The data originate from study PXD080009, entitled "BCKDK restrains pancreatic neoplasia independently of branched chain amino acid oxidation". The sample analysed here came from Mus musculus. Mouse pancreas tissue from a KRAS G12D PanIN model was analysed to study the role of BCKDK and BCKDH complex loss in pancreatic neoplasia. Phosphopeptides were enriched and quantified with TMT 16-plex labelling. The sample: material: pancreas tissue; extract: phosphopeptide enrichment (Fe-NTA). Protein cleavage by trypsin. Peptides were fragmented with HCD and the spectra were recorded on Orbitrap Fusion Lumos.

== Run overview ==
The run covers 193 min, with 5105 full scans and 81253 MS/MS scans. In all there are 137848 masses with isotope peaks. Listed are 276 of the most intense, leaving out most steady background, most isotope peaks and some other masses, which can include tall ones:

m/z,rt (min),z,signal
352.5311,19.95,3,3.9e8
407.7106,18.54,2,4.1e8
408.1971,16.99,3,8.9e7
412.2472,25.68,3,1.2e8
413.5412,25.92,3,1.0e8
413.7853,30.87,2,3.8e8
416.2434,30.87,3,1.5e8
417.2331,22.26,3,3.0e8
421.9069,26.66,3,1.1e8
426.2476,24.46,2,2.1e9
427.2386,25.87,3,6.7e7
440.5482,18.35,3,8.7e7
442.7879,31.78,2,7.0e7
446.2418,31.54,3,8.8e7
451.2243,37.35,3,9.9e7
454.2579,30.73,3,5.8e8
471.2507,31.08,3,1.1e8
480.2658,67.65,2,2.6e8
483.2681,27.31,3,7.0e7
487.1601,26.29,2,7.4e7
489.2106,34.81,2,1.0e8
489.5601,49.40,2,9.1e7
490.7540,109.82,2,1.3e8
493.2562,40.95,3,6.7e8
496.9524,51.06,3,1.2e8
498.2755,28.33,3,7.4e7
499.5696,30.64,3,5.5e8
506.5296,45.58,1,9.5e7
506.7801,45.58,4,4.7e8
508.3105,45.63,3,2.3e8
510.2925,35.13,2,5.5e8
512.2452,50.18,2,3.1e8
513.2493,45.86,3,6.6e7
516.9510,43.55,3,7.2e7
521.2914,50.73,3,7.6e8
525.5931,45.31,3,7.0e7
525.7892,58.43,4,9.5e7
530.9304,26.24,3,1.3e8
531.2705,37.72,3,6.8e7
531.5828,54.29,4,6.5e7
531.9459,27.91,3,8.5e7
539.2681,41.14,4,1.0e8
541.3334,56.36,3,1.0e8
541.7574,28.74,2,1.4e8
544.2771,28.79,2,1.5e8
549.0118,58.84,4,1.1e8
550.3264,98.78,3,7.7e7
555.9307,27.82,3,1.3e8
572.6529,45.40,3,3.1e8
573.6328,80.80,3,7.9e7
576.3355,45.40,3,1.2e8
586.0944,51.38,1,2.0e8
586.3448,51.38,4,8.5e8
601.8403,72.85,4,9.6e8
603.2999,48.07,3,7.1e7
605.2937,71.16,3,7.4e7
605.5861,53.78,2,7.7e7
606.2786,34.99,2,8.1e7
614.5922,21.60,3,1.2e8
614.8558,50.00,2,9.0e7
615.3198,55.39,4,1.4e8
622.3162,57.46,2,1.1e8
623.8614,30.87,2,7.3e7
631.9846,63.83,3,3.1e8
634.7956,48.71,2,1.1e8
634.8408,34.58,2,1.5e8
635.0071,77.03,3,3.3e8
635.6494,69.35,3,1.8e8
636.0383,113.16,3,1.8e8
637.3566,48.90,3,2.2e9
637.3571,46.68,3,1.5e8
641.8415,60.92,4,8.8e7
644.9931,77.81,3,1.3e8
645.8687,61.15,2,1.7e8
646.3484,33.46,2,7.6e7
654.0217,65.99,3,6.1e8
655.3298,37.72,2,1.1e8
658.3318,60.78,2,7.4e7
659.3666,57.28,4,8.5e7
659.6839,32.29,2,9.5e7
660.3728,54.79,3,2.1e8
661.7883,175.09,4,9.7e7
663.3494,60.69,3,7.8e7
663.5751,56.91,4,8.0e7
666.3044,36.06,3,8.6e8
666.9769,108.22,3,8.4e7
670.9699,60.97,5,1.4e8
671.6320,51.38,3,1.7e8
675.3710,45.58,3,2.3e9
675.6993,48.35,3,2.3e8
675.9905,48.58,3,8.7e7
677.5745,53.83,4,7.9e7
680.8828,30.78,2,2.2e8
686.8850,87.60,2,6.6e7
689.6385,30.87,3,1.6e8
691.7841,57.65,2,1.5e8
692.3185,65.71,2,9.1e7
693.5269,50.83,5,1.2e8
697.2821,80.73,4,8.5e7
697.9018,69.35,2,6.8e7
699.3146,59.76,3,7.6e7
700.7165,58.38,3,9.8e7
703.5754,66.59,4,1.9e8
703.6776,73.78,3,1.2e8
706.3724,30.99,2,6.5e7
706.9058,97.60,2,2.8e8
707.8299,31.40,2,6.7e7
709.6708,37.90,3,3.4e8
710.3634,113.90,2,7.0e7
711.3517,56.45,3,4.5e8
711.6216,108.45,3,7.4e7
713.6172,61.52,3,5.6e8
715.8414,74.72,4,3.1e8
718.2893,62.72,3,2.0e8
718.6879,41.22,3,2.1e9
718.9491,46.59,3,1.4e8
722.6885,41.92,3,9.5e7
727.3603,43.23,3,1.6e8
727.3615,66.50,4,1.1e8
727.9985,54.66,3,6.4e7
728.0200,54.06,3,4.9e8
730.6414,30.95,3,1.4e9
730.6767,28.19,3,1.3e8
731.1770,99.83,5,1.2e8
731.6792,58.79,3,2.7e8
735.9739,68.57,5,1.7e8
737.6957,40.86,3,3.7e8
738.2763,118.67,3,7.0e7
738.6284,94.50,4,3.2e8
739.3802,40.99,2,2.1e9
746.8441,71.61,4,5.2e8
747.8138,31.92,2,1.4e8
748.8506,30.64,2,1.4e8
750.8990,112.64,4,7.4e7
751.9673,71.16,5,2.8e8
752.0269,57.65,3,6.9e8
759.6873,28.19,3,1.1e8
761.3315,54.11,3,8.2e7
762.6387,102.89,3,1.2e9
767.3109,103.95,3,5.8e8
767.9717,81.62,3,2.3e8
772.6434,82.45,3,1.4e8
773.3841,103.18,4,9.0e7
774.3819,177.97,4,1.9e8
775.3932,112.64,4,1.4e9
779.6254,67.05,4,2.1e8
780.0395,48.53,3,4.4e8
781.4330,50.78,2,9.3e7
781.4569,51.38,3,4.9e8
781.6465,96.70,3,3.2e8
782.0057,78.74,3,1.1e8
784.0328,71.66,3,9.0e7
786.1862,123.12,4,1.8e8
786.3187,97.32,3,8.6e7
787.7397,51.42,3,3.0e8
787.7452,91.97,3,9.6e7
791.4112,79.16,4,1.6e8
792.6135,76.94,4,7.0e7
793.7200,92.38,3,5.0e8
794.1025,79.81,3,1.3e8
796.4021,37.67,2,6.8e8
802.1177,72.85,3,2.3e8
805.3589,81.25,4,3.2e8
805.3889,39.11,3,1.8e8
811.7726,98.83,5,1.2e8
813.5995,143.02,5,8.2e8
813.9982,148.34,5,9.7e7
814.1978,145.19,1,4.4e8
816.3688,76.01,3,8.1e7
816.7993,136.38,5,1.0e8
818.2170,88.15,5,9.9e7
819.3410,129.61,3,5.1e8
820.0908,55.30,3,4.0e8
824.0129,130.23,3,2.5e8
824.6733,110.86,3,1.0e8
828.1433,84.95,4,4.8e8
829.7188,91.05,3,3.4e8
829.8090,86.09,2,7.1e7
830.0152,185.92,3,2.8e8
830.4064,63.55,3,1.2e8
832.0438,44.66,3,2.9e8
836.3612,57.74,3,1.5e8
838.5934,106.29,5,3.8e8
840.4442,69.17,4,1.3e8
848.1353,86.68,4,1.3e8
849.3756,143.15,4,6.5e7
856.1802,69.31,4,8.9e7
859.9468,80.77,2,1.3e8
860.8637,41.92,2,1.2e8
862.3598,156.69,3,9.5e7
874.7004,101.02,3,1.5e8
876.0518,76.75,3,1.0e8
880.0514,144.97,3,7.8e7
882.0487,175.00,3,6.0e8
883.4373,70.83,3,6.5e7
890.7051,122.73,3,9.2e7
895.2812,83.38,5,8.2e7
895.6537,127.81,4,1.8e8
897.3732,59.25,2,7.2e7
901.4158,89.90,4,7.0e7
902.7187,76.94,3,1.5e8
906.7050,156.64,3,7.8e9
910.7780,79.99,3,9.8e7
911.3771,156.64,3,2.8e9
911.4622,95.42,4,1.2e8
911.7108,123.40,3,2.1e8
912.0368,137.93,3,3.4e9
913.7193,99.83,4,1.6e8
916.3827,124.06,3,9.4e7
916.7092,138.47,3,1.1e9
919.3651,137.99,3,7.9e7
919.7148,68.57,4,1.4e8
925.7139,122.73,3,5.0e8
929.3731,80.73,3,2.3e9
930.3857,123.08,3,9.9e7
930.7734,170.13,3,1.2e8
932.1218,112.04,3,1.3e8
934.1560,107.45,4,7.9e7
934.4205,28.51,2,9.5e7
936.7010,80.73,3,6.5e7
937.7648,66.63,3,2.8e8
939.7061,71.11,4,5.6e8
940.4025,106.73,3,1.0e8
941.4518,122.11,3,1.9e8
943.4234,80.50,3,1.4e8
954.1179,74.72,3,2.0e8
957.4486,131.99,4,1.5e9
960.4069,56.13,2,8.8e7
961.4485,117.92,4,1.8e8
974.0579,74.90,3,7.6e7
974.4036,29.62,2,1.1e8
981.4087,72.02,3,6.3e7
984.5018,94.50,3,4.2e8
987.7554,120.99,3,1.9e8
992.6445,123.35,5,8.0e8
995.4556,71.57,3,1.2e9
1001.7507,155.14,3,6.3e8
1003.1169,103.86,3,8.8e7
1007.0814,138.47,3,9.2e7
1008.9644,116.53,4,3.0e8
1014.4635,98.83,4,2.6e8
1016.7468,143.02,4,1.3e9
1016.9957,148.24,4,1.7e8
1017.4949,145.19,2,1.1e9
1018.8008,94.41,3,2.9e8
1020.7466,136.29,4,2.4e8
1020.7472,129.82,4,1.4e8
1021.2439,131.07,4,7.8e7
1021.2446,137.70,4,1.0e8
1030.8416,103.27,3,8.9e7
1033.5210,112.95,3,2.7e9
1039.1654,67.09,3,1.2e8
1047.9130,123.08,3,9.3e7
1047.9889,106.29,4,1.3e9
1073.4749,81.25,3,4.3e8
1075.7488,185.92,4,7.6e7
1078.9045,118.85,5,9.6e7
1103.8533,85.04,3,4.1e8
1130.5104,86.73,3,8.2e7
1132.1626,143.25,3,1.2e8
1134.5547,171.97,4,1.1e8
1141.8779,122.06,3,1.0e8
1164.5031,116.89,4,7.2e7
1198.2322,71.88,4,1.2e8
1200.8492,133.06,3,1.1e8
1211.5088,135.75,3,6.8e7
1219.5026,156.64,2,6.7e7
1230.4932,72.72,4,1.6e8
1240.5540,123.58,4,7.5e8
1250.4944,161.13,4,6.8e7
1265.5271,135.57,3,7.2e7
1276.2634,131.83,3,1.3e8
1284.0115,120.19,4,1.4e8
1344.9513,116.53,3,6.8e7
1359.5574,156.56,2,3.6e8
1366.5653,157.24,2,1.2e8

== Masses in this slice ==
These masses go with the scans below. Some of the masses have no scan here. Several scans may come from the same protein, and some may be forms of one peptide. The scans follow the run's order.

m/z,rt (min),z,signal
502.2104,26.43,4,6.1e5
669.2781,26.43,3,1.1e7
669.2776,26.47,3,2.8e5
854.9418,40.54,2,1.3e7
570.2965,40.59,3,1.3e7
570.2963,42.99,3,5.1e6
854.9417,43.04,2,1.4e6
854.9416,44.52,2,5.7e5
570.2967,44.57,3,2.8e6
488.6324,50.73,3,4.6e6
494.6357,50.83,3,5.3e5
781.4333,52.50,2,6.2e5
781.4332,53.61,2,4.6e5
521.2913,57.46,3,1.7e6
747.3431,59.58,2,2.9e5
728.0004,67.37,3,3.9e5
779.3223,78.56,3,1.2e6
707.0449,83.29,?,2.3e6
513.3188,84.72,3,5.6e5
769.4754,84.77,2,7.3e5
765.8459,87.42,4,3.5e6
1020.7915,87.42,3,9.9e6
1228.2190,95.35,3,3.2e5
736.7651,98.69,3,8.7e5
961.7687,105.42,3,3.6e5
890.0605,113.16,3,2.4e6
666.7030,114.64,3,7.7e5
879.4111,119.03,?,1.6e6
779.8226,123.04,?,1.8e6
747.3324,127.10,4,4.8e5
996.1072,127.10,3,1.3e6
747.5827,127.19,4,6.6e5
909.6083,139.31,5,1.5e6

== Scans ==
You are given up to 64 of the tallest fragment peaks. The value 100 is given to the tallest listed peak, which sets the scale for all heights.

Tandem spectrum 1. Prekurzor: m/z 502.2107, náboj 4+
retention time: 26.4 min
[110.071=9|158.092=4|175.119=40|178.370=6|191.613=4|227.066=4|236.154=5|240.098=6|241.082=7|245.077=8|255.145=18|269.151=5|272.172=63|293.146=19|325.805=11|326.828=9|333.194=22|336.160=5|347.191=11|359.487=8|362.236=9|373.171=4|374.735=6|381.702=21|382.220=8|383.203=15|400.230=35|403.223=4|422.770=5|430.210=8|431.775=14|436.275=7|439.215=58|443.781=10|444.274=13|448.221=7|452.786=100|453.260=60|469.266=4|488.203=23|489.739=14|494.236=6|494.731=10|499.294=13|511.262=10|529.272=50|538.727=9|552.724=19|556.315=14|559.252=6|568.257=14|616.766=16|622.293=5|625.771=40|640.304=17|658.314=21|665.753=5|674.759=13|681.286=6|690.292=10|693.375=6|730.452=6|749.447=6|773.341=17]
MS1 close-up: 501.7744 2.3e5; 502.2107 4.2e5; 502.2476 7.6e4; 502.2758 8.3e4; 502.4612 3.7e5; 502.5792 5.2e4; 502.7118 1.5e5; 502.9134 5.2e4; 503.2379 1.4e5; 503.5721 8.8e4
Assignment: [TMTpro]-GHGHS[Phospho]DEEDEEQPR 0.99
Interpreted peaks: {"immonium H": 110.071, "y1-NH3": 158.092, "y1": 175.119, "internal DE-H2O": 227.066, "internal DE": 245.077, "y2-NH3": 255.145, "y2": 272.172, "b6+++": 325.805, "b4++": 347.191, "b1": 362.236, "b5-H3PO4++": 381.702, "y3-H2O": 382.220, "y3-NH3": 383.203, "y3": 400.230, "b6-H3PO4++": 439.215, "b6++": 488.203, "b2": 499.294, "y4-H2O": 511.262, "y4": 529.272, "b7++": 552.724, "b3": 556.315, "b8-H3PO4++": 568.257, "b9-H3PO4++": 625.771, "y5-H2O": 640.304, "y5": 658.314, "b9-H2O++": 665.753, "b9++": 674.759, "b10-H3PO4++": 690.292, "b4": 693.375, "y6": 773.341}

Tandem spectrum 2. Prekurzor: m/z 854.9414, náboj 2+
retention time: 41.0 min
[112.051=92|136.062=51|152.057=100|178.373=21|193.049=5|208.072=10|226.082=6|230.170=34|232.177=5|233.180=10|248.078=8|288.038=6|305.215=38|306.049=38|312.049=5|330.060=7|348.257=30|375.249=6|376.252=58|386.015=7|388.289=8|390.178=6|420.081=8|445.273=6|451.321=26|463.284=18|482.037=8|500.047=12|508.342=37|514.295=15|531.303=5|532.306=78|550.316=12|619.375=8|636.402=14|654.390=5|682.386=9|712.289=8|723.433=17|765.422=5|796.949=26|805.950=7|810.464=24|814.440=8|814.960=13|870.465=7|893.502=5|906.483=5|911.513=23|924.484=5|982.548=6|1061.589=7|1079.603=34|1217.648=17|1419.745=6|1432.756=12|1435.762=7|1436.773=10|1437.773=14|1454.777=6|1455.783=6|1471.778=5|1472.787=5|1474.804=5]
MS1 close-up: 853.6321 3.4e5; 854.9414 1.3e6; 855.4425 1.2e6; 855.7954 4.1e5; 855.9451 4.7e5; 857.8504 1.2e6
Assignment: [TMTpro]-ASS[Phospho]PATSSQGK[TMTpro] 0.98
Interpreted peaks: {"whole tag": 305.215, "a1": 348.257, "b1": 376.252, "b2-H2O": 445.273, "y1": 451.321, "b2": 463.284, "y2": 508.342, "y8-H2O++": 531.303, "b3-H3PO4": 532.306, "y3-NH3": 619.375, "y3": 636.402, "y4": 723.433, "precursor-H3PO4++": 805.950, "y5": 810.464, "y6-H2O": 893.502, "y6": 911.513, "y7": 982.548, "y8-H2O": 1061.589, "y8": 1079.603}

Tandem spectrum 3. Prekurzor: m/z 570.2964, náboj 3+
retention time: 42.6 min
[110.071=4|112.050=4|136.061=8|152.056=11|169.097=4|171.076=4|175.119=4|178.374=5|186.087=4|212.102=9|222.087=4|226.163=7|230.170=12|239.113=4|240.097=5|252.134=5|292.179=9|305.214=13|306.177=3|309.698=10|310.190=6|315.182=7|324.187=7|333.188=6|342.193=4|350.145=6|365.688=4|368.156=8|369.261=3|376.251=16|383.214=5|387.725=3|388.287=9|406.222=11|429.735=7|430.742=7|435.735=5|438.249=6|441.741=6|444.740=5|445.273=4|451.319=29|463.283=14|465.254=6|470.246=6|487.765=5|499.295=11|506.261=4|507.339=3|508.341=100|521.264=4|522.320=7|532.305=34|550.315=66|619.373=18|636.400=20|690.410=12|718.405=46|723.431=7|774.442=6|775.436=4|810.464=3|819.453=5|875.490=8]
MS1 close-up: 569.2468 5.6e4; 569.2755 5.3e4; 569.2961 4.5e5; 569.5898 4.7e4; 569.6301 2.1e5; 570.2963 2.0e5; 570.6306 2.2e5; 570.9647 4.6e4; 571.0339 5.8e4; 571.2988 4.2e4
The same neutral mass as scan 2, in a different charge state, but 2 min later. A modification may sit on another residue here, which would move the fragments between the two sites. Recurring here: that scan's b1, b2, y1, y2, y3 and y4.
Assignment: [TMTpro]-ASSPATS[Phospho]SQGK[TMTpro] 0.85 / [TMTpro]-ASSPAT[Phospho]SSQGK[TMTpro] 0.10
Too few site-determining ions to place the modification firmly.
Interpreted peaks, taking the likeliest candidate: {"internal PA": 169.097, "internal QG": 186.087, "y1++": 226.163, "whole tag": 305.214, "y3-NH3++": 310.190, "b1": 376.251, "b2-H2O": 445.273, "y1": 451.319, "b2": 463.283, "y2": 508.341, "a3": 522.320, "b3-H2O": 532.305, "b3": 550.315, "y3-NH3": 619.373, "y3": 636.400, "a5": 690.410, "b5": 718.405, "y4": 723.431, "b6": 819.453}

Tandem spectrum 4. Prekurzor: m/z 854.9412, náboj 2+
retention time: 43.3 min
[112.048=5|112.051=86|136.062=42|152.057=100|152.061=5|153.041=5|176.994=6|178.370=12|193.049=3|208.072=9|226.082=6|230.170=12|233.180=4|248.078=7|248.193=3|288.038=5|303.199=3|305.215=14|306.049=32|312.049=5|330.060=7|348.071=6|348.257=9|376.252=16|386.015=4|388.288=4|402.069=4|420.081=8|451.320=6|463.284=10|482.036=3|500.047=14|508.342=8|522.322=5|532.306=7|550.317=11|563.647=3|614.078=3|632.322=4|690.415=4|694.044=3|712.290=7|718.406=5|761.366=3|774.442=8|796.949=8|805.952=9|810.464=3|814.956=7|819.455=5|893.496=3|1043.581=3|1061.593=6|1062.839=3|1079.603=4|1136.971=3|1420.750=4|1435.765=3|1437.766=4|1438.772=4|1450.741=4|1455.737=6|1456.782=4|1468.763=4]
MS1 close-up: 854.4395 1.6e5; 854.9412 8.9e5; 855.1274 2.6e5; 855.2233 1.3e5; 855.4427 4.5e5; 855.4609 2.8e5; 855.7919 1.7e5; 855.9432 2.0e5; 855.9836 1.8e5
Assignment: [TMTpro]-ASSPATS[Phospho]SQGK[TMTpro] 0.40 / [TMTpro]-ASSPATSS[Phospho]QGK[TMTpro] 0.40 / [TMTpro]-ASSPAT[Phospho]SSQGK[TMTpro] 0.15
Too few site-determining ions to place the modification firmly.
Interpreted peaks, taking the likeliest candidate: {"whole tag": 305.215, "a1": 348.257, "b1": 376.252, "y1": 451.320, "b2": 463.284, "y2": 508.342, "a3": 522.322, "b3-H2O": 532.306, "b3": 550.317, "a5": 690.415, "b5": 718.406, "precursor-H3PO4++": 805.952, "b6": 819.455, "y6-H3PO4": 893.496, "y8-H3PO4": 1061.593}

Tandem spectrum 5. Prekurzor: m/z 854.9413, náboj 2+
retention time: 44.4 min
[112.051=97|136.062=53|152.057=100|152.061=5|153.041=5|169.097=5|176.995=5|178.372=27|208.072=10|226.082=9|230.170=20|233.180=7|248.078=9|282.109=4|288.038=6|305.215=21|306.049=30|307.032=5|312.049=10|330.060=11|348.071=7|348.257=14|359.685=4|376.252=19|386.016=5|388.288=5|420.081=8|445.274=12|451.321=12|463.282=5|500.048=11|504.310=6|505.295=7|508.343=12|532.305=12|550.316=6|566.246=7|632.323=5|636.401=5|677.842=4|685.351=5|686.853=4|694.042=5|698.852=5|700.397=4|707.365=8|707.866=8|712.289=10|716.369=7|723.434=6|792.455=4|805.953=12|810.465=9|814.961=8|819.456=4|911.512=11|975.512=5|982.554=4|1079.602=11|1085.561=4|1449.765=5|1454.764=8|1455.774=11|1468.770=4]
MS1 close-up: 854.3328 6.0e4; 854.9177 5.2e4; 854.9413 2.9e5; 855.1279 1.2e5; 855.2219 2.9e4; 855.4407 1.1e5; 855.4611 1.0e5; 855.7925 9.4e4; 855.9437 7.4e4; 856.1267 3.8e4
The same precursor as scan 2, but 3 min later. The peaks in common include scan 2's y1, y2, y3, y4, y5, y6, y7 and y8.
Assignment: [TMTpro]-ASS[Phospho]PATSSQGK[TMTpro] 0.95 / [TMTpro]-AS[Phospho]SPATSSQGK[TMTpro] 0.05
Too few site-determining ions to place the modification firmly.
Interpreted peaks, taking the likeliest candidate: {"whole tag": 305.215, "a1": 348.257, "b1": 376.252, "b2-H2O": 445.274, "y1": 451.321, "b2": 463.282, "y2": 508.343, "b3-H3PO4": 532.305, "y3": 636.401, "b5-H3PO4": 700.397, "y4": 723.434, "y5-H2O": 792.455, "precursor-H3PO4++": 805.953, "y5": 810.465, "y6": 911.512, "b8-H3PO4": 975.512, "y7": 982.554, "y8": 1079.602}

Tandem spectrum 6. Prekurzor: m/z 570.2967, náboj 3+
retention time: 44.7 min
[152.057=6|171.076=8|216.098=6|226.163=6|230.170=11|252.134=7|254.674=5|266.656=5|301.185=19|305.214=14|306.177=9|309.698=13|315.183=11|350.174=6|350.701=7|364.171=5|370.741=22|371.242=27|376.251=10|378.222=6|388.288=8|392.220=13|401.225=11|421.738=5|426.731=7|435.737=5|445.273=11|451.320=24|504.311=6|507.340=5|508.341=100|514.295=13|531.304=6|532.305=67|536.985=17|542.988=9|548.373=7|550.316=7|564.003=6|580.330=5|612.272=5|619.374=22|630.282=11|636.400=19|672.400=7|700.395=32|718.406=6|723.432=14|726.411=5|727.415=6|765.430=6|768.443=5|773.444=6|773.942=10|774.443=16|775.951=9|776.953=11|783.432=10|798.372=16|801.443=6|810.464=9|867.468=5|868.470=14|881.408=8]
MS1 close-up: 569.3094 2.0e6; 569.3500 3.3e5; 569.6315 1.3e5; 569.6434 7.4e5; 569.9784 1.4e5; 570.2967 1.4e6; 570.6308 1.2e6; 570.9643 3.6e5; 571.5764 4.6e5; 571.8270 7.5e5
Same neutral mass as scan 2, at another charge, but 4 min later. A modification may sit on another residue here, which would move the fragments between the two sites. Recurring here: that scan's b1, y1, y2, y3, y4 and y5.
Assignment: [TMTpro]-AS[Phospho]SPATSSQGK[TMTpro] 0.75 / [TMTpro]-ASS[Phospho]PATSSQGK[TMTpro] 0.20
Too few site-determining ions to place the modification firmly.
Interpreted peaks, taking the likeliest candidate: {"internal SQ": 216.098, "y1++": 226.163, "y2++": 254.674, "whole tag": 305.214, "b1": 376.251, "b2-H3PO4": 445.273, "y1": 451.320, "y2": 508.341, "y8-H2O++": 531.304, "b3-H3PO4": 532.305, "b3-H2O": 612.272, "y3-NH3": 619.374, "b3": 630.282, "y3": 636.400, "b5-H3PO4": 700.395, "y4": 723.432, "b5": 798.372, "b6-H3PO4": 801.443, "y5": 810.464, "b6-H2O": 881.408}

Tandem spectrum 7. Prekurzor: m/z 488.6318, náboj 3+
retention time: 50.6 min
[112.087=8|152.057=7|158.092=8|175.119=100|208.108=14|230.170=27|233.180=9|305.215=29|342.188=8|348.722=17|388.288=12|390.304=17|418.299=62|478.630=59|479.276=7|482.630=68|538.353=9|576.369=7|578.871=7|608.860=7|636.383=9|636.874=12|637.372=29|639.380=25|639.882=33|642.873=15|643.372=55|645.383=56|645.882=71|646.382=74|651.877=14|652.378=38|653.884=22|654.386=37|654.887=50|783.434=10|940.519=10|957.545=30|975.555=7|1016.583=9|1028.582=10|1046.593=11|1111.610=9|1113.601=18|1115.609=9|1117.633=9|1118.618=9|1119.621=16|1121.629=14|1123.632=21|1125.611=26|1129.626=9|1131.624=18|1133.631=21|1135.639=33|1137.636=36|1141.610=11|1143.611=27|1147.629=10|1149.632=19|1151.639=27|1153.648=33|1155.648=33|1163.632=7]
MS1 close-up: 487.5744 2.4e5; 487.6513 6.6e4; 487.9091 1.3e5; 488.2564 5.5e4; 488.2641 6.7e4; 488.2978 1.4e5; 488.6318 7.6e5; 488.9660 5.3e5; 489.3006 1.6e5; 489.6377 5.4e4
Assignment: [TMTpro]-LASS[Dehydrated]PK[TMTpro]DR 0.80 / something else 0.20
Interpreted peaks: {"immonium R-NH3": 112.087, "y1-NH3": 158.092, "y1": 175.119, "whole tag": 305.215, "a1": 390.304, "b1": 418.299, "y6-H2O++": 479.276, "precursor-H2O+++": 482.630, "b3": 576.369, "b6-H2O++": 578.871, "b7-H2O++": 636.383, "b7-NH3++": 636.874, "y6-H2O": 957.545, "y6": 975.555, "y7-H2O": 1028.582, "y7": 1046.593}

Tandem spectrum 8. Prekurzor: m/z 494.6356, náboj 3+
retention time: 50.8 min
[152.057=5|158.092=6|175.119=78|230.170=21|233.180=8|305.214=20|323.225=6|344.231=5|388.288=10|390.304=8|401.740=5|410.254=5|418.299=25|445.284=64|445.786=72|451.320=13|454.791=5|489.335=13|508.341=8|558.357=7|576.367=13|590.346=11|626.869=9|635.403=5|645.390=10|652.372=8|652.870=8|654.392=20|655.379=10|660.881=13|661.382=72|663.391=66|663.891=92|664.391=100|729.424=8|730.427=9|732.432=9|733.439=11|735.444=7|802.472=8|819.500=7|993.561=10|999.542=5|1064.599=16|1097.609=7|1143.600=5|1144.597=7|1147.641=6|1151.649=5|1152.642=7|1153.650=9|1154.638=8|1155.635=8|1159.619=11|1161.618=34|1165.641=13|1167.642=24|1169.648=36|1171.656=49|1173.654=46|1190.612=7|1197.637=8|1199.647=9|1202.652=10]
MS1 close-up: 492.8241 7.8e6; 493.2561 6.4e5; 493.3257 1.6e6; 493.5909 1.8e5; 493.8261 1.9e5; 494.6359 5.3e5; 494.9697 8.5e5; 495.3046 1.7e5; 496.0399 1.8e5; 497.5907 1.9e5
Assignment: [TMTpro]-LASSPK[TMTpro]DR 0.99
Interpreted peaks: {"y1-NH3": 158.092, "y1": 175.119, "whole tag": 305.214, "a1": 390.304, "y4-NH3++": 401.740, "y4++": 410.254, "b1": 418.299, "b2": 489.335, "b3-H2O": 558.357, "b3": 576.367, "b4-H2O": 645.390, "b7++": 654.392, "y4-NH3": 802.472, "y4": 819.500, "y6": 993.561, "y7": 1064.599}

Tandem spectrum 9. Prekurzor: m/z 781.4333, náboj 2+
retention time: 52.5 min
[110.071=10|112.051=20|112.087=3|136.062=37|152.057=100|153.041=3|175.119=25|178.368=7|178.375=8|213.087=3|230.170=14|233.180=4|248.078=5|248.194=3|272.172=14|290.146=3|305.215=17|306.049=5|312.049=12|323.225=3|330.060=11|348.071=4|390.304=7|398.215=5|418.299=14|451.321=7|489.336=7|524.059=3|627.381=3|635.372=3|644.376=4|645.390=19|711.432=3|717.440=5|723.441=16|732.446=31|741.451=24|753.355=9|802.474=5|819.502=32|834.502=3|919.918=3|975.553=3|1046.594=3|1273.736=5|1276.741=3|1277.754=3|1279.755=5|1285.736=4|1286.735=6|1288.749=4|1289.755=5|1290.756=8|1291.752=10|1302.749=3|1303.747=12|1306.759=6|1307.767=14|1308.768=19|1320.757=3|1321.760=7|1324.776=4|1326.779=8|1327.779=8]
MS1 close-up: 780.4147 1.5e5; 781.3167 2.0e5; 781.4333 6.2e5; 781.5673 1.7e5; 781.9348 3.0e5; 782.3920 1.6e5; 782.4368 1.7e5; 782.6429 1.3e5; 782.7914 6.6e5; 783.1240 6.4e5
Compared with scan 8, this peptide measures about 79.97 Da heavier. Shared peaks include scan 8's b1, b2, y1 and y4.
Assignment: [TMTpro]-LASS[Phospho]PK[TMTpro]DR 0.90 / [TMTpro]-LAS[Phospho]SPK[TMTpro]DR 0.10
Too few site-determining ions to place the modification firmly.
Interpreted peaks, taking the likeliest candidate: {"immonium R-NH3": 112.087, "y1": 175.119, "y2": 290.146, "whole tag": 305.215, "a1": 390.304, "b1": 418.299, "b2": 489.336, "b4-H3PO4": 645.390, "precursor-H3PO4++": 732.446, "y4-NH3": 802.474, "y4": 819.502, "y6-H3PO4": 975.553, "y7-H3PO4": 1046.594}

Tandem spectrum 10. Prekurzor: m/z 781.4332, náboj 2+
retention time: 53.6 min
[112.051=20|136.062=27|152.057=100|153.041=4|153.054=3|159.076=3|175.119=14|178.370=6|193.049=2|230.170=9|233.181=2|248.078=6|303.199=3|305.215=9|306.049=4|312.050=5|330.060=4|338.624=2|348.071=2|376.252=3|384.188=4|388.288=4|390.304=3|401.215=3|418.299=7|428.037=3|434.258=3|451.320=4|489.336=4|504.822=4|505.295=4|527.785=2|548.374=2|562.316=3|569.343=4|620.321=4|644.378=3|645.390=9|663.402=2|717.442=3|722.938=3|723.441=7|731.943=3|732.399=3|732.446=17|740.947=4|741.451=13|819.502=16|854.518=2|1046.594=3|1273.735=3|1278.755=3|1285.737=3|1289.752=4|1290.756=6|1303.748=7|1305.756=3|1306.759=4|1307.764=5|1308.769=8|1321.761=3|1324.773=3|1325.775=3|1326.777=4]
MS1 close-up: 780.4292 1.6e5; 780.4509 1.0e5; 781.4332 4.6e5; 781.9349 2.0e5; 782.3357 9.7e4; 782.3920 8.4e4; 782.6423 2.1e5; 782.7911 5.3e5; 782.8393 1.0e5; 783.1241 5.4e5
The same precursor as scan 9. Recurring here: that scan's b1, b2, y1 and y4.
Assignment: [TMTpro]-LASS[Phospho]PK[TMTpro]DR 0.90 / [TMTpro]-LAS[Phospho]SPK[TMTpro]DR 0.10
Too few site-determining ions to place the modification firmly.
Interpreted peaks, taking the likeliest candidate: {"y1": 175.119, "whole tag": 305.215, "a1": 390.304, "b1": 418.299, "b2": 489.336, "a3": 548.374, "b4-H3PO4": 645.390, "precursor-H3PO4++": 732.446, "y4": 819.502, "y7-H3PO4": 1046.594, "b7-H3PO4": 1289.752}

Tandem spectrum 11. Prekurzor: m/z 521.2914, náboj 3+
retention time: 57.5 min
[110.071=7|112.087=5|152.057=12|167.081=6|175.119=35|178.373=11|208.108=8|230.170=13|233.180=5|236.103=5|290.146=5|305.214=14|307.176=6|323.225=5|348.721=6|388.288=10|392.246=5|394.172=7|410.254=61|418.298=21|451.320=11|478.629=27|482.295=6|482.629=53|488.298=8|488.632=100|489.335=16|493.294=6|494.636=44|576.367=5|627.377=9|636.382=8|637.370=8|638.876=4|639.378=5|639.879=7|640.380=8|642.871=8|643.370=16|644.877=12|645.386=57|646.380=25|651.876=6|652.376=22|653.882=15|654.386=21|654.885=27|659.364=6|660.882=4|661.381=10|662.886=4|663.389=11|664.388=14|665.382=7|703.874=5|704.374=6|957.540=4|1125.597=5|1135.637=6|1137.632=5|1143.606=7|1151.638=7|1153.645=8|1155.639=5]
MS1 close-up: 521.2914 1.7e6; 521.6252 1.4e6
The same neutral mass as scan 9, at another charge, but 5 min later. Recurring here: scan 9's b1, b2, y1 and y2.
Assignment: [TMTpro]-LASS[Phospho]PK[TMTpro]DR 0.98
Interpreted peaks: {"immonium R-NH3": 112.087, "y1": 175.119, "y2": 290.146, "whole tag": 305.214, "y4++": 410.254, "b1": 418.298, "precursor-H3PO4+++": 488.632, "b2": 489.335, "b3": 576.367, "b4-H3PO4": 645.386}

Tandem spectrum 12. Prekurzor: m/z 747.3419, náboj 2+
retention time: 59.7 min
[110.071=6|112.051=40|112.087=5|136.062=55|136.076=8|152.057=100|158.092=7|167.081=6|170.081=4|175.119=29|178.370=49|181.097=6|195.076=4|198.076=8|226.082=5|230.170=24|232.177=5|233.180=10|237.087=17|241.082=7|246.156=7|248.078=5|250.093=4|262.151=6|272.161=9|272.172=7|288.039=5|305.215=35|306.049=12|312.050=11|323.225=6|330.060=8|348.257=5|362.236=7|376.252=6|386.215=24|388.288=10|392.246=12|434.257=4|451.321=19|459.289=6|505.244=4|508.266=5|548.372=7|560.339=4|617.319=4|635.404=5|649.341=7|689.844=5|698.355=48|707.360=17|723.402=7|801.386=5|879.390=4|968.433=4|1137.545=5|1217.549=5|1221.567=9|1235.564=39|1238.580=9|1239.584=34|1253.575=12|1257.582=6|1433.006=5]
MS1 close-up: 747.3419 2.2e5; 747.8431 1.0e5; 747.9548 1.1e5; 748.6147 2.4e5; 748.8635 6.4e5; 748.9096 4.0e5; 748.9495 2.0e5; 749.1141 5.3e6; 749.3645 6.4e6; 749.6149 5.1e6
Assignment: [TMTpro]-GPTYSMS[Phospho]PNR 0.60 / [TMTpro]-GPTYS[Phospho]MSPNR 0.35
Too few site-determining ions to place the modification firmly.
Interpreted peaks, taking the likeliest candidate: {"immonium R-NH3": 112.087, "immonium Y": 136.076, "y1-NH3": 158.092, "y1": 175.119, "whole tag": 305.215, "b1": 362.236, "y3": 386.215, "b2": 459.289, "b3": 560.339, "precursor-H3PO4++": 698.355, "b4": 723.402}

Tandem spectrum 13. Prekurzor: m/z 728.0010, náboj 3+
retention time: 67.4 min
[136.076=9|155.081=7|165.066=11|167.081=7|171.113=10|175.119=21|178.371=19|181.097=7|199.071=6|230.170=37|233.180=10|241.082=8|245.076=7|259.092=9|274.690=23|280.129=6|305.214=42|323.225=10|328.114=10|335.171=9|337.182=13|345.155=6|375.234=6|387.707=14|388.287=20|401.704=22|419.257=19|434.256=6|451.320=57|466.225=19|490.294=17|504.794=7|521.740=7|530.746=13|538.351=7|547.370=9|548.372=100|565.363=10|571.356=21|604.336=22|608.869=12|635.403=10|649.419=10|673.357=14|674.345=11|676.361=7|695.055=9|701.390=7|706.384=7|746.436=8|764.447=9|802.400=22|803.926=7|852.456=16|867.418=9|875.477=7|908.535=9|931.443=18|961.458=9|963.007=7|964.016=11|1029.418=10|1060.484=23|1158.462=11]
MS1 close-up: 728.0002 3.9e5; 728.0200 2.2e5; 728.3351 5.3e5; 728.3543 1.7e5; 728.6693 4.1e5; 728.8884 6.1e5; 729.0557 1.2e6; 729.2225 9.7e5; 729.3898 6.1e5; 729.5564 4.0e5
Assignment: [TMTpro]-NANS[Phospho]EEEMEDTPK[TMTpro] 0.99
Interpreted peaks: {"y2++": 274.690, "whole tag": 305.214, "b1": 419.257, "y1": 451.320, "b2": 490.294, "y2": 548.372, "b3": 604.336, "y3": 649.419, "b4-H3PO4": 673.357, "y4-H2O": 746.436, "y4": 764.447, "b5-H3PO4": 802.400, "y5-H2O": 875.477, "b6-H3PO4": 931.443, "b6": 1029.418, "b7-H3PO4": 1060.484, "b7": 1158.462}

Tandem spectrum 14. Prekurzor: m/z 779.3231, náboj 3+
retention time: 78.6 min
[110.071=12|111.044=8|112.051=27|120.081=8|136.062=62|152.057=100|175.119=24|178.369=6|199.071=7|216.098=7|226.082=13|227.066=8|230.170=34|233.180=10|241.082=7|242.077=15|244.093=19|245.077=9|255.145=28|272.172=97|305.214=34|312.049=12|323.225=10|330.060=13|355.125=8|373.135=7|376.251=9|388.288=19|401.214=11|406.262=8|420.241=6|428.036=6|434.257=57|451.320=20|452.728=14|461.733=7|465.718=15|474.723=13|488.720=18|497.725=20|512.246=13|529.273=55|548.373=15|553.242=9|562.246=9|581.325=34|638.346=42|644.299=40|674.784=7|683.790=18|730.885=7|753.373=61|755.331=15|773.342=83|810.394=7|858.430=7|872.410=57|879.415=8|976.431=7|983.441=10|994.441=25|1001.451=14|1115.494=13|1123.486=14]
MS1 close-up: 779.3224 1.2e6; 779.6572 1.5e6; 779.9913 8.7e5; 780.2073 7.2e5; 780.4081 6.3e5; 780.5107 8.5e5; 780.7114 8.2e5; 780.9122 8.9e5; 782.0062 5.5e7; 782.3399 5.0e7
Assignment: [TMTpro]-EFGDGS[Phospho]DENEVEDQEPR 0.99
Interpreted peaks: {"immonium F": 120.081, "y1": 175.119, "internal EN-CO": 216.098, "internal EN-H2O": 226.082, "internal DE-H2O": 227.066, "internal EN": 244.093, "internal DE": 245.077, "y2-NH3": 255.145, "y2": 272.172, "whole tag": 305.214, "internal ENE-H2O": 355.125, "internal ENE": 373.135, "y3": 401.214, "a1": 406.262, "b1": 434.257, "y4-NH3": 512.246, "y4": 529.273, "b2": 581.325, "b3": 638.346, "y5": 644.299, "b4": 753.373, "y6-H2O": 755.331, "y6": 773.342, "b5": 810.394, "y7": 872.410, "b6-H3PO4": 879.415, "y8-H2O": 983.441, "b7-H3PO4": 994.441, "y8": 1001.451, "y9": 1115.494, "b8-H3PO4": 1123.486}

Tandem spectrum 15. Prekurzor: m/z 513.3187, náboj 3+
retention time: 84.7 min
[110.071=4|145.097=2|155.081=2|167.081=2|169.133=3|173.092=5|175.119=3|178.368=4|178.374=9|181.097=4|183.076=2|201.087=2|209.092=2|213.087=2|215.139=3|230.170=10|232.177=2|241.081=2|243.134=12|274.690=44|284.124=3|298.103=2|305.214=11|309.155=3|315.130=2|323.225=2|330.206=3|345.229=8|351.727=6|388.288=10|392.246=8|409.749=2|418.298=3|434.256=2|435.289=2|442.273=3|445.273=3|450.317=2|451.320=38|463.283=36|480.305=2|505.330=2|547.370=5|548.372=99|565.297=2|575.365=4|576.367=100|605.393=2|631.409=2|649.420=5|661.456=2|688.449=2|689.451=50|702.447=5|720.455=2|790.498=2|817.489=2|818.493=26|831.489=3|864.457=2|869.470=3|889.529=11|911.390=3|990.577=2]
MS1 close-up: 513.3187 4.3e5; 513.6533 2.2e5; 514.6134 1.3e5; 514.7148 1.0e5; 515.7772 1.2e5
Assignment: [TMTpro]-SAILEATPK[TMTpro] 0.99
Interpreted peaks: {"internal AT-CO": 145.097, "internal AT-H2O": 155.081, "internal AT": 173.092, "internal EA-H2O": 183.076, "internal EA": 201.087, "internal LE-CO": 215.139, "internal LE": 243.134, "y2++": 274.690, "whole tag": 305.214, "y4-H2O++": 351.727, "b1": 392.246, "a2": 435.289, "b2-H2O": 445.273, "y1": 451.320, "b2": 463.283, "y2": 548.372, "b3": 576.367, "y3-H2O": 631.409, "y3": 649.420, "a4": 661.456, "b4": 689.451, "y4-H2O": 702.447, "y4": 720.455, "a5": 790.498, "b5": 818.493, "y5-H2O": 831.489, "b6": 889.529, "b7": 990.577}

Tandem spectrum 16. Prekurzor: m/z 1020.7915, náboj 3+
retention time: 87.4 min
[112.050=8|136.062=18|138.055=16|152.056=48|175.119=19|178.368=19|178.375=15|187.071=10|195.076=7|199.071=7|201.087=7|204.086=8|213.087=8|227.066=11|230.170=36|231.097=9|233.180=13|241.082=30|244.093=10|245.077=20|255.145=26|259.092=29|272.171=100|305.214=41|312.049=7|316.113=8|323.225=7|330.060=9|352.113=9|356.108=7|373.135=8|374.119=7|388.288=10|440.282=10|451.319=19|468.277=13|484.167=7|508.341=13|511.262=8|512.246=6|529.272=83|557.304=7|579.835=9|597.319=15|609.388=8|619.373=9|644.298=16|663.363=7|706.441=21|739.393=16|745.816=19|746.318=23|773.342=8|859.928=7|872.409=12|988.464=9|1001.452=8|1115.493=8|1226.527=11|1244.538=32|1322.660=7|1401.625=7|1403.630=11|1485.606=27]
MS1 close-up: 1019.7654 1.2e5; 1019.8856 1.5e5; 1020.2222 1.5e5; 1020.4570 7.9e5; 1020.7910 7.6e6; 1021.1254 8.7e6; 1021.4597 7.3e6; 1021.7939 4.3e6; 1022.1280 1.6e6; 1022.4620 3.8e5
Compared with scan 14, the neutral mass is about 724.41 Da heavier. The peaks in common include that scan's y1, y2, y4, y5, y6, y7, y8 and y9.
Assignment: [TMTpro]-YEK[TMTpro]EFGDGS[Phospho]DENEVEDQEPR 0.99
Interpreted peaks: {"y1": 175.119, "internal DE-H2O": 227.066, "internal EN": 244.093, "internal DE": 245.077, "y2-NH3": 255.145, "y2": 272.171, "whole tag": 305.214, "internal ENE": 373.135, "a1": 440.282, "b1": 468.277, "y4-H2O": 511.262, "y4-NH3": 512.246, "y4": 529.272, "b4++": 579.835, "b2": 597.319, "y5": 644.298, "b7++": 739.393, "y6": 773.342, "b10-H3PO4++": 859.928, "y7": 872.409, "y8": 1001.452, "y9": 1115.493, "y10-H2O": 1226.527, "y10": 1244.538, "y13-H3PO4": 1485.606}

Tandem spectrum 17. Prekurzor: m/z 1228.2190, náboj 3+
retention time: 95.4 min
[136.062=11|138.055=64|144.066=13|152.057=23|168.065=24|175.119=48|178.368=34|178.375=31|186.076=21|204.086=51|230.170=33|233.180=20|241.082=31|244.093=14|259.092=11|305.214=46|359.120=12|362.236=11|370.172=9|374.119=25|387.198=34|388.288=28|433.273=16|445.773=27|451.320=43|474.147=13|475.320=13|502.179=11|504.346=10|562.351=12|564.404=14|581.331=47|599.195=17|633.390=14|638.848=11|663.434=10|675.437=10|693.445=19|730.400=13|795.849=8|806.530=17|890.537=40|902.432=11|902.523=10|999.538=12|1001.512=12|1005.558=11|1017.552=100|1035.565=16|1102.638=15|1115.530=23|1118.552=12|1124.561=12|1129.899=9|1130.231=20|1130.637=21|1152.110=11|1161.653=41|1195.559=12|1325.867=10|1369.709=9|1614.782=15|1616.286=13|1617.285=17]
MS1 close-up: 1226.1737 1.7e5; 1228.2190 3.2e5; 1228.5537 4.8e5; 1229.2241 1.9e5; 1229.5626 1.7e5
Assignment: [Acetyl]-TDDQDC[Carbamidomethyl]AAELEK[TMTpro]VDS[Phospho]SSEDGVDAK[TMTpro]PDR 0.40 / [Acetyl]-TDDQDC[Carbamidomethyl]AAELEK[TMTpro]VDSSS[Phospho]EDGVDAK[TMTpro]PDR 0.25 / [Acetyl]-TDDQDC[Carbamidomethyl]AAELEK[TMTpro]VDSS[Phospho]SEDGVDAK[TMTpro]PDR 0.25
Too few site-determining ions to place the modification firmly.
Interpreted peaks, taking the likeliest candidate: {"b1": 144.066, "y1": 175.119, "b2-H2O": 241.082, "b2": 259.092, "whole tag": 305.214, "internal DDQ": 359.120, "y3-NH3": 370.172, "b3": 374.119, "y3": 387.198, "y5++": 445.773, "internal DDQD": 474.147, "b4": 502.179, "y8++": 581.331, "b5-H2O": 599.195, "y9++": 638.848, "internal LEK[TMTpro]": 675.437, "y5": 890.537, "y6": 1005.558, "y8": 1161.653, "precursor-H3PO4+++": 1195.559}

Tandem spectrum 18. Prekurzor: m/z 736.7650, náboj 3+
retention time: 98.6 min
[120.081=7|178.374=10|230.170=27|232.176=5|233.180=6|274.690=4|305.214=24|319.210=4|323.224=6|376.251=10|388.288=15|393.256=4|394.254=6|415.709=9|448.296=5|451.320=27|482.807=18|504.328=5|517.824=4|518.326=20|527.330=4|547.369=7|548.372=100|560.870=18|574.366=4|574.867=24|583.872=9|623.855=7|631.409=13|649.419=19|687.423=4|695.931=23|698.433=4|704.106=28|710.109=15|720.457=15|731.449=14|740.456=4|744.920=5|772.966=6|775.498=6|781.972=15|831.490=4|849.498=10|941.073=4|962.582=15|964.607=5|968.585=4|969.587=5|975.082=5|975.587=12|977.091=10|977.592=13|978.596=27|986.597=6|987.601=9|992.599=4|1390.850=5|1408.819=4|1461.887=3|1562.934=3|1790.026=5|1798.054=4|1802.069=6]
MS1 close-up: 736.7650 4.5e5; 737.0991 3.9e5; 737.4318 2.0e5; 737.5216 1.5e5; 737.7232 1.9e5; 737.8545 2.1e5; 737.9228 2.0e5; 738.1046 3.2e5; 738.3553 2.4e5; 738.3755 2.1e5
Against scan 15, this peptide measures about 670.34 Da heavier. The peaks in common include scan 15's y1, y2, y2++, y3 and y4.
Assignment: [TMTpro]-ASK[TMTpro]S[Phospho]AILEATPK[TMTpro] 0.95
Interpreted peaks: {"y2++": 274.690, "whole tag": 305.214, "b1": 376.251, "b3++": 448.296, "y1": 451.320, "b4-H3PO4++": 482.807, "b5-H3PO4++": 518.326, "y2": 548.372, "b6-H3PO4++": 574.867, "b6++": 623.855, "y3-H2O": 631.409, "y3": 649.419, "b8-H3PO4++": 695.931, "precursor-H3PO4+++": 704.106, "y4": 720.457, "b9-H3PO4++": 731.449, "b8++": 744.920, "b10-H3PO4++": 781.972, "y5-H2O": 831.490, "y5": 849.498, "y6": 962.582, "b4-H3PO4": 964.607, "b8-H3PO4": 1390.850, "b9-H3PO4": 1461.887, "b10-H3PO4": 1562.934}

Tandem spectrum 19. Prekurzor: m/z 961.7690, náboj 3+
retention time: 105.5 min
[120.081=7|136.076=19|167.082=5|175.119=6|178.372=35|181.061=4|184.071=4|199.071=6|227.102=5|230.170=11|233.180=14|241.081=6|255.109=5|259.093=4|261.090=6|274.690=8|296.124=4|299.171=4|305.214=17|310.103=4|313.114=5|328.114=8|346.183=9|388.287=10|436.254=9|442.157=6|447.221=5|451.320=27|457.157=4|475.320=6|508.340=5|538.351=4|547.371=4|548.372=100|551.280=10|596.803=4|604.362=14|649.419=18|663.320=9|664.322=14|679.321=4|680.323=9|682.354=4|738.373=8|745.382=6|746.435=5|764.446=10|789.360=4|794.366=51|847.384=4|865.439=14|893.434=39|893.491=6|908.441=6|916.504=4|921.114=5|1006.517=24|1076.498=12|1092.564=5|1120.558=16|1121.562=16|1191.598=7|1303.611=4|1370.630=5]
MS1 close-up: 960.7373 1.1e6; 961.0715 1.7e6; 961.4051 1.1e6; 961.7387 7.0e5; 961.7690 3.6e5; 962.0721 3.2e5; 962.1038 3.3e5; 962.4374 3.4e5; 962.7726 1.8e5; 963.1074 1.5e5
Against scan 13, this peptide measures about 701.30 Da heavier. Shared peaks include that scan's y1, y2, y2++, y3 and y4. Shifted by that mass: scan 13's b1 to 1120.558 (b7 here), b2 to 1191.598 (b8 here).
Assignment: [TMTpro]-MDENVLNANS[Phospho]EEEMEDTPK[TMTpro] 0.99
Interpreted peaks: {"internal EE-H2O": 241.081, "internal EE": 259.093, "internal EM": 261.090, "y2++": 274.690, "internal LNA": 299.171, "whole tag": 305.214, "b1": 436.254, "y1": 451.320, "y2": 548.372, "b2": 551.280, "y3": 649.419, "b3": 680.323, "y4-H2O": 746.435, "y4": 764.446, "b4": 794.366, "a5": 865.439, "b5": 893.434, "y5": 893.491, "b6": 1006.517, "a7": 1092.564, "b7": 1120.558, "b7 M+1": 1121.562, "b8": 1191.598}

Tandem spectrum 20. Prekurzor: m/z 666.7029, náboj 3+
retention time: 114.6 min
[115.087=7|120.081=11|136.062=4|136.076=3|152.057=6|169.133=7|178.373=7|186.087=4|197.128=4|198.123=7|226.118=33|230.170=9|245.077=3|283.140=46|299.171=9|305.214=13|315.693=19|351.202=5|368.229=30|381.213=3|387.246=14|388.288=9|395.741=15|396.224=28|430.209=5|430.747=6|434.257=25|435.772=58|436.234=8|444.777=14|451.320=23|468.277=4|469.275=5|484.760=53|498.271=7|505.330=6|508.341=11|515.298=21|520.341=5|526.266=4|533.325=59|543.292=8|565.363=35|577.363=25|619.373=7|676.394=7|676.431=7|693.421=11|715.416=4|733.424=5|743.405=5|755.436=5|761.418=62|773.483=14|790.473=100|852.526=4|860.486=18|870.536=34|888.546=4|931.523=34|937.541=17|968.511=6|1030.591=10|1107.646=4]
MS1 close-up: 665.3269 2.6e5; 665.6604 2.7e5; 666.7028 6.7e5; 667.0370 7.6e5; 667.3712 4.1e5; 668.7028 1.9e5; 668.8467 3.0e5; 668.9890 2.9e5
Assignment: [TMTpro]-EVPMVAVPPVGS[Phospho]K[TMTpro] 0.99
Interpreted peaks: {"internal VP-CO": 169.133, "internal VP": 197.128, "whole tag": 305.214, "internal PPVG": 351.202, "y5-H3PO4++": 387.246, "b1": 434.257, "y6-H3PO4++": 435.772, "y5++": 436.234, "y1": 451.320, "y6++": 484.760, "internal PMVAV": 498.271, "a2": 505.330, "y2-H3PO4": 520.341, "b2": 533.325, "y3-H3PO4": 577.363, "y4-H3PO4": 676.431, "a4": 733.424, "b4-H2O": 743.405, "b4": 761.418, "y5-H3PO4": 773.483, "b5": 860.486, "y6-H3PO4": 870.536, "b6": 931.523, "y6": 968.511, "b7": 1030.591}

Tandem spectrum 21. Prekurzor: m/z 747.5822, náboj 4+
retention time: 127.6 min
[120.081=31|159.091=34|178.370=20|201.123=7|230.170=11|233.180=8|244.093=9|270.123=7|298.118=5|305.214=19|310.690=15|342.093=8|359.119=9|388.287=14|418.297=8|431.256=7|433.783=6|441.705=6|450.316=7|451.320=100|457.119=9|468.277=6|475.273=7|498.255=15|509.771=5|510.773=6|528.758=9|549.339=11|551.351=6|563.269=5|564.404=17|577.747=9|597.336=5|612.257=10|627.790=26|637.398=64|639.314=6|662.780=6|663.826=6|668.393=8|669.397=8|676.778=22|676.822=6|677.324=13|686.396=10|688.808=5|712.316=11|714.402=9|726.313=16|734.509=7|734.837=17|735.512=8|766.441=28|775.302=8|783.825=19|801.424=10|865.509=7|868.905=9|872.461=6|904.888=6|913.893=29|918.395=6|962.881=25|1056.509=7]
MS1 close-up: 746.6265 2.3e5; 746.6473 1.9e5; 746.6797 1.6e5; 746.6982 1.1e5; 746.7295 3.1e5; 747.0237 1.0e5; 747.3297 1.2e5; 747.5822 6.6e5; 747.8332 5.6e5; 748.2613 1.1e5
Assignment: [TMTpro]-LMHDAS[Phospho]DS[Phospho]EVDQDDVVEWK[TMTpro] via the M+1 peak 0.99
Interpreted peaks: {"immonium W": 159.091, "internal DQ": 244.093, "whole tag": 305.214, "y2-NH3++": 310.690, "internal DQD": 359.119, "b1": 418.297, "y1": 451.320, "b7-H3PO4++": 528.758, "b2": 549.339, "b7++": 577.747, "b8-H3PO4++": 612.257, "y2": 637.398, "b3-H2O": 668.393, "b3-H2O M+1": 669.397, "b9-H3PO4++": 676.778, "b3": 686.396, "b10-H3PO4++": 726.313, "y3": 766.441, "b10++": 775.302, "b11-H3PO4++": 783.825, "b4": 801.424, "y4": 865.509, "b5": 872.461, "b14-H3PO4++": 962.881, "b7-H3PO4": 1056.509}

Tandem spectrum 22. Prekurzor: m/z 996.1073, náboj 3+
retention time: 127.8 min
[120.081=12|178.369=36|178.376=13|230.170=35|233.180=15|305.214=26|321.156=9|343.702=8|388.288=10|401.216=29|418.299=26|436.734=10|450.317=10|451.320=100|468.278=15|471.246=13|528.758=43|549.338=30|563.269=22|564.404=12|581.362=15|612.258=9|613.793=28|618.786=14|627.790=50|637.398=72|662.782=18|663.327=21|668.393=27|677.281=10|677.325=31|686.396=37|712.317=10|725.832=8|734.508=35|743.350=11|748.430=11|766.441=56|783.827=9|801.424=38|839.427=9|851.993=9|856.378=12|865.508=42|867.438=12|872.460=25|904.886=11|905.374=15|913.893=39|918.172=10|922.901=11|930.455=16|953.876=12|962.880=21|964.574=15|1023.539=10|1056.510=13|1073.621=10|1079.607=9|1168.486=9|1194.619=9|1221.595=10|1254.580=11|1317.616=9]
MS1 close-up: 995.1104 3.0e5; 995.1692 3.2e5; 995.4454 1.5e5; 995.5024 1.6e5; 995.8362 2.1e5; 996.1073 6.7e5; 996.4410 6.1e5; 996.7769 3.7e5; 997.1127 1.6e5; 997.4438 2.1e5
Assignment: [TMTpro]-LMHDAS[Phospho]DS[Phospho]EVDQDDVVEWK[TMTpro] 0.99
Interpreted peaks: {"whole tag": 305.214, "b3++": 343.702, "b4++": 401.216, "b1": 418.299, "b5++": 436.734, "y1": 451.320, "b6-H3PO4++": 471.246, "b7-H3PO4++": 528.758, "b2": 549.338, "b8-H3PO4++": 612.258, "y2": 637.398, "b3": 686.396, "y3-H2O": 748.430, "y3": 766.441, "b11-H3PO4++": 783.827, "b4": 801.424, "y4": 865.508, "b5": 872.460, "b13-H3PO4++": 905.374, "b14-H3PO4++": 962.880, "y5": 964.574, "b7-H3PO4": 1056.510, "y6": 1079.607}

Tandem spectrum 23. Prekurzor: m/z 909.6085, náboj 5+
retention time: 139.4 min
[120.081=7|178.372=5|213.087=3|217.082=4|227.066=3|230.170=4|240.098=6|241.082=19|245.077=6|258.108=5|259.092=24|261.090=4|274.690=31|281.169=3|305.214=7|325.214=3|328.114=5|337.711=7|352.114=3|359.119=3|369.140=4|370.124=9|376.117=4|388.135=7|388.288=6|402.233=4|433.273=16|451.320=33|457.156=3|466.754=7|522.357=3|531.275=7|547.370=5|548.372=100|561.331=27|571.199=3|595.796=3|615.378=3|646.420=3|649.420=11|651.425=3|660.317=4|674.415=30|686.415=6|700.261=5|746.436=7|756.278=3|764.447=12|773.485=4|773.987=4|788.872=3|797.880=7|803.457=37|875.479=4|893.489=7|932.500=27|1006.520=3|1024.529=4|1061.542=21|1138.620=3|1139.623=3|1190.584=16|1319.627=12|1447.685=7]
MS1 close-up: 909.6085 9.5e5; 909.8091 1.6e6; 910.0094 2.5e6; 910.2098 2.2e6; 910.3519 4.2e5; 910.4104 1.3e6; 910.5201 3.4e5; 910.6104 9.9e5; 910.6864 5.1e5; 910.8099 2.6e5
Against scan 19, this peptide measures about 1660.72 Da heavier. Shared peaks include that scan's y1, y2, y2++, y3, y4 and y5.
Assignment: [TMTpro]-QQLEEEEEQFSGVQMDENVLNANS[Phospho]EEEMEDTPK[TMTpro] 0.50 / [TMTpro]-QQLEEEEEQFS[Phospho]GVQMDENVLNANSEEEMEDTPK[TMTpro] 0.45
Too few site-determining ions to place the modification firmly.
Interpreted peaks, taking the likeliest candidate: {"immonium F": 120.081, "internal DT": 217.082, "internal DE-H2O": 227.066, "internal EQ-H2O": 240.098, "internal EE-H2O": 241.082, "internal DE": 245.077, "internal EQ": 258.108, "internal EE": 259.092, "internal EM": 261.090, "y2++": 274.690, "whole tag": 305.214, "y3++": 325.214, "internal DEN": 359.119, "internal EEE-H2O": 370.124, "internal MDE": 376.117, "internal EEE": 388.135, "b1": 433.273, "y1": 451.320, "y2": 548.372, "b2": 561.331, "a3": 646.420, "y3": 649.420, "b3": 674.415, "y4-H2O": 746.436, "y4": 764.447, "b4": 803.457, "y5-H2O": 875.479, "y5": 893.489, "b5": 932.500, "y6-H2O": 1006.520, "y6": 1024.529, "b6": 1061.542, "b7": 1190.584, "b8": 1319.627, "b9": 1447.685}

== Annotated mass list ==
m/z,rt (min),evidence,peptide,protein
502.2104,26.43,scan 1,[TMTpro]-GHGHS[Phospho]DEEDEEQPR,Dcaf8
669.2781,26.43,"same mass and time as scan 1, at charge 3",[TMTpro]-GHGHS[Phospho]DEEDEEQPR,Dcaf8
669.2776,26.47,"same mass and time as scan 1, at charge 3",[TMTpro]-GHGHS[Phospho]DEEDEEQPR,Dcaf8
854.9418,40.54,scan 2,[TMTpro]-ASS[Phospho]PATSSQGK[TMTpro],Rrbp1
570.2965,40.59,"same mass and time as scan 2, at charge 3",[TMTpro]-ASS[Phospho]PATSSQGK[TMTpro],Rrbp1
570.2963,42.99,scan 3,[TMTpro]-ASSPATS[Phospho]SQGK[TMTpro] (site uncertain),Rrbp1
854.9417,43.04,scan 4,[TMTpro]-ASSPATS[Phospho]SQGK[TMTpro] (site uncertain),Rrbp1
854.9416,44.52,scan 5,[TMTpro]-ASS[Phospho]PATSSQGK[TMTpro] (site uncertain),Rrbp1
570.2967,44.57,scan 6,[TMTpro]-AS[Phospho]SPATSSQGK[TMTpro] (site uncertain),Rrbp1
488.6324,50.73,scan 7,[TMTpro]-LASS[Dehydrated]PK[TMTpro]DR (uncertain),"Rrbp1, if the peptide is right"
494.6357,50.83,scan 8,[TMTpro]-LASSPK[TMTpro]DR,Rrbp1
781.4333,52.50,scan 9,[TMTpro]-LASS[Phospho]PK[TMTpro]DR (site uncertain),Rrbp1
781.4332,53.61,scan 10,[TMTpro]-LASS[Phospho]PK[TMTpro]DR (site uncertain),Rrbp1
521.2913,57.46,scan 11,[TMTpro]-LASS[Phospho]PK[TMTpro]DR,Rrbp1
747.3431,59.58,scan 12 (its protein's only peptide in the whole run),[TMTpro]-GPTYSMS[Phospho]PNR (site uncertain),Trafd1 (rests on one peptide)
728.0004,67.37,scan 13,[TMTpro]-NANS[Phospho]EEEMEDTPK[TMTpro],Dnajc21
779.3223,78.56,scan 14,[TMTpro]-EFGDGS[Phospho]DENEVEDQEPR,Dnajc21
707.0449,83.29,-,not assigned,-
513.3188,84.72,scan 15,[TMTpro]-SAILEATPK[TMTpro],Rrbp1
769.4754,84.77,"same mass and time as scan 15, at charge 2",[TMTpro]-SAILEATPK[TMTpro],Rrbp1
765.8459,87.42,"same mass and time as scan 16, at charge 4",[TMTpro]-YEK[TMTpro]EFGDGS[Phospho]DENEVEDQEPR,Dnajc21
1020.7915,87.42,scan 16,[TMTpro]-YEK[TMTpro]EFGDGS[Phospho]DENEVEDQEPR,Dnajc21
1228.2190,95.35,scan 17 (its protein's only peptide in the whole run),[Acetyl]-TDDQDC[Carbamidomethyl]AAELEK[TMTpro]VDS[Phospho]SSEDGVDAK[TMTpro]PDR (site uncertain),Casp7 (rests on one peptide)
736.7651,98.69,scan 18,[TMTpro]-ASK[TMTpro]S[Phospho]AILEATPK[TMTpro],Rrbp1
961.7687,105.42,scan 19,[TMTpro]-MDENVLNANS[Phospho]EEEMEDTPK[TMTpro],Dnajc21
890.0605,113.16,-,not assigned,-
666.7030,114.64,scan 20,[TMTpro]-EVPMVAVPPVGS[Phospho]K[TMTpro],Rrbp1
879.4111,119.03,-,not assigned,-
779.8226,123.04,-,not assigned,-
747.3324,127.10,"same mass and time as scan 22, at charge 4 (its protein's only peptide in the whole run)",[TMTpro]-LMHDAS[Phospho]DS[Phospho]EVDQDDVVEWK[TMTpro],Adnp (rests on one peptide)
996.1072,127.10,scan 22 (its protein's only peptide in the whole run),[TMTpro]-LMHDAS[Phospho]DS[Phospho]EVDQDDVVEWK[TMTpro],Adnp (rests on one peptide)
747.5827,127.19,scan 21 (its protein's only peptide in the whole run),[TMTpro]-LMHDAS[Phospho]DS[Phospho]EVDQDDVVEWK[TMTpro] via the M+1 peak,Adnp (rests on one peptide)
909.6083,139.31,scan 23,[TMTpro]-QQLEEEEEQFSGVQMDENVLNANS[Phospho]EEEMEDTPK[TMTpro] (site uncertain),Dnajc21

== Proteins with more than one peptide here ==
- Scans 2, 3, 4, 5, 6, 8, 9, 10, 11, 15, 18 and 20: 5 peptides of Ribosome-binding protein 1 (Rrbp1, Q99PL5). These scans cover residues 132-139 and 164-199 of its 1605 residues. Scan 7 may belong here too.
- Scans 13, 14, 16, 19 and 23: 5 peptides of DnaJ homolog subfamily C member 21 (Dnajc21, E9Q8D0). These scans cover residues 275-294 and 347-379 of its 531 residues.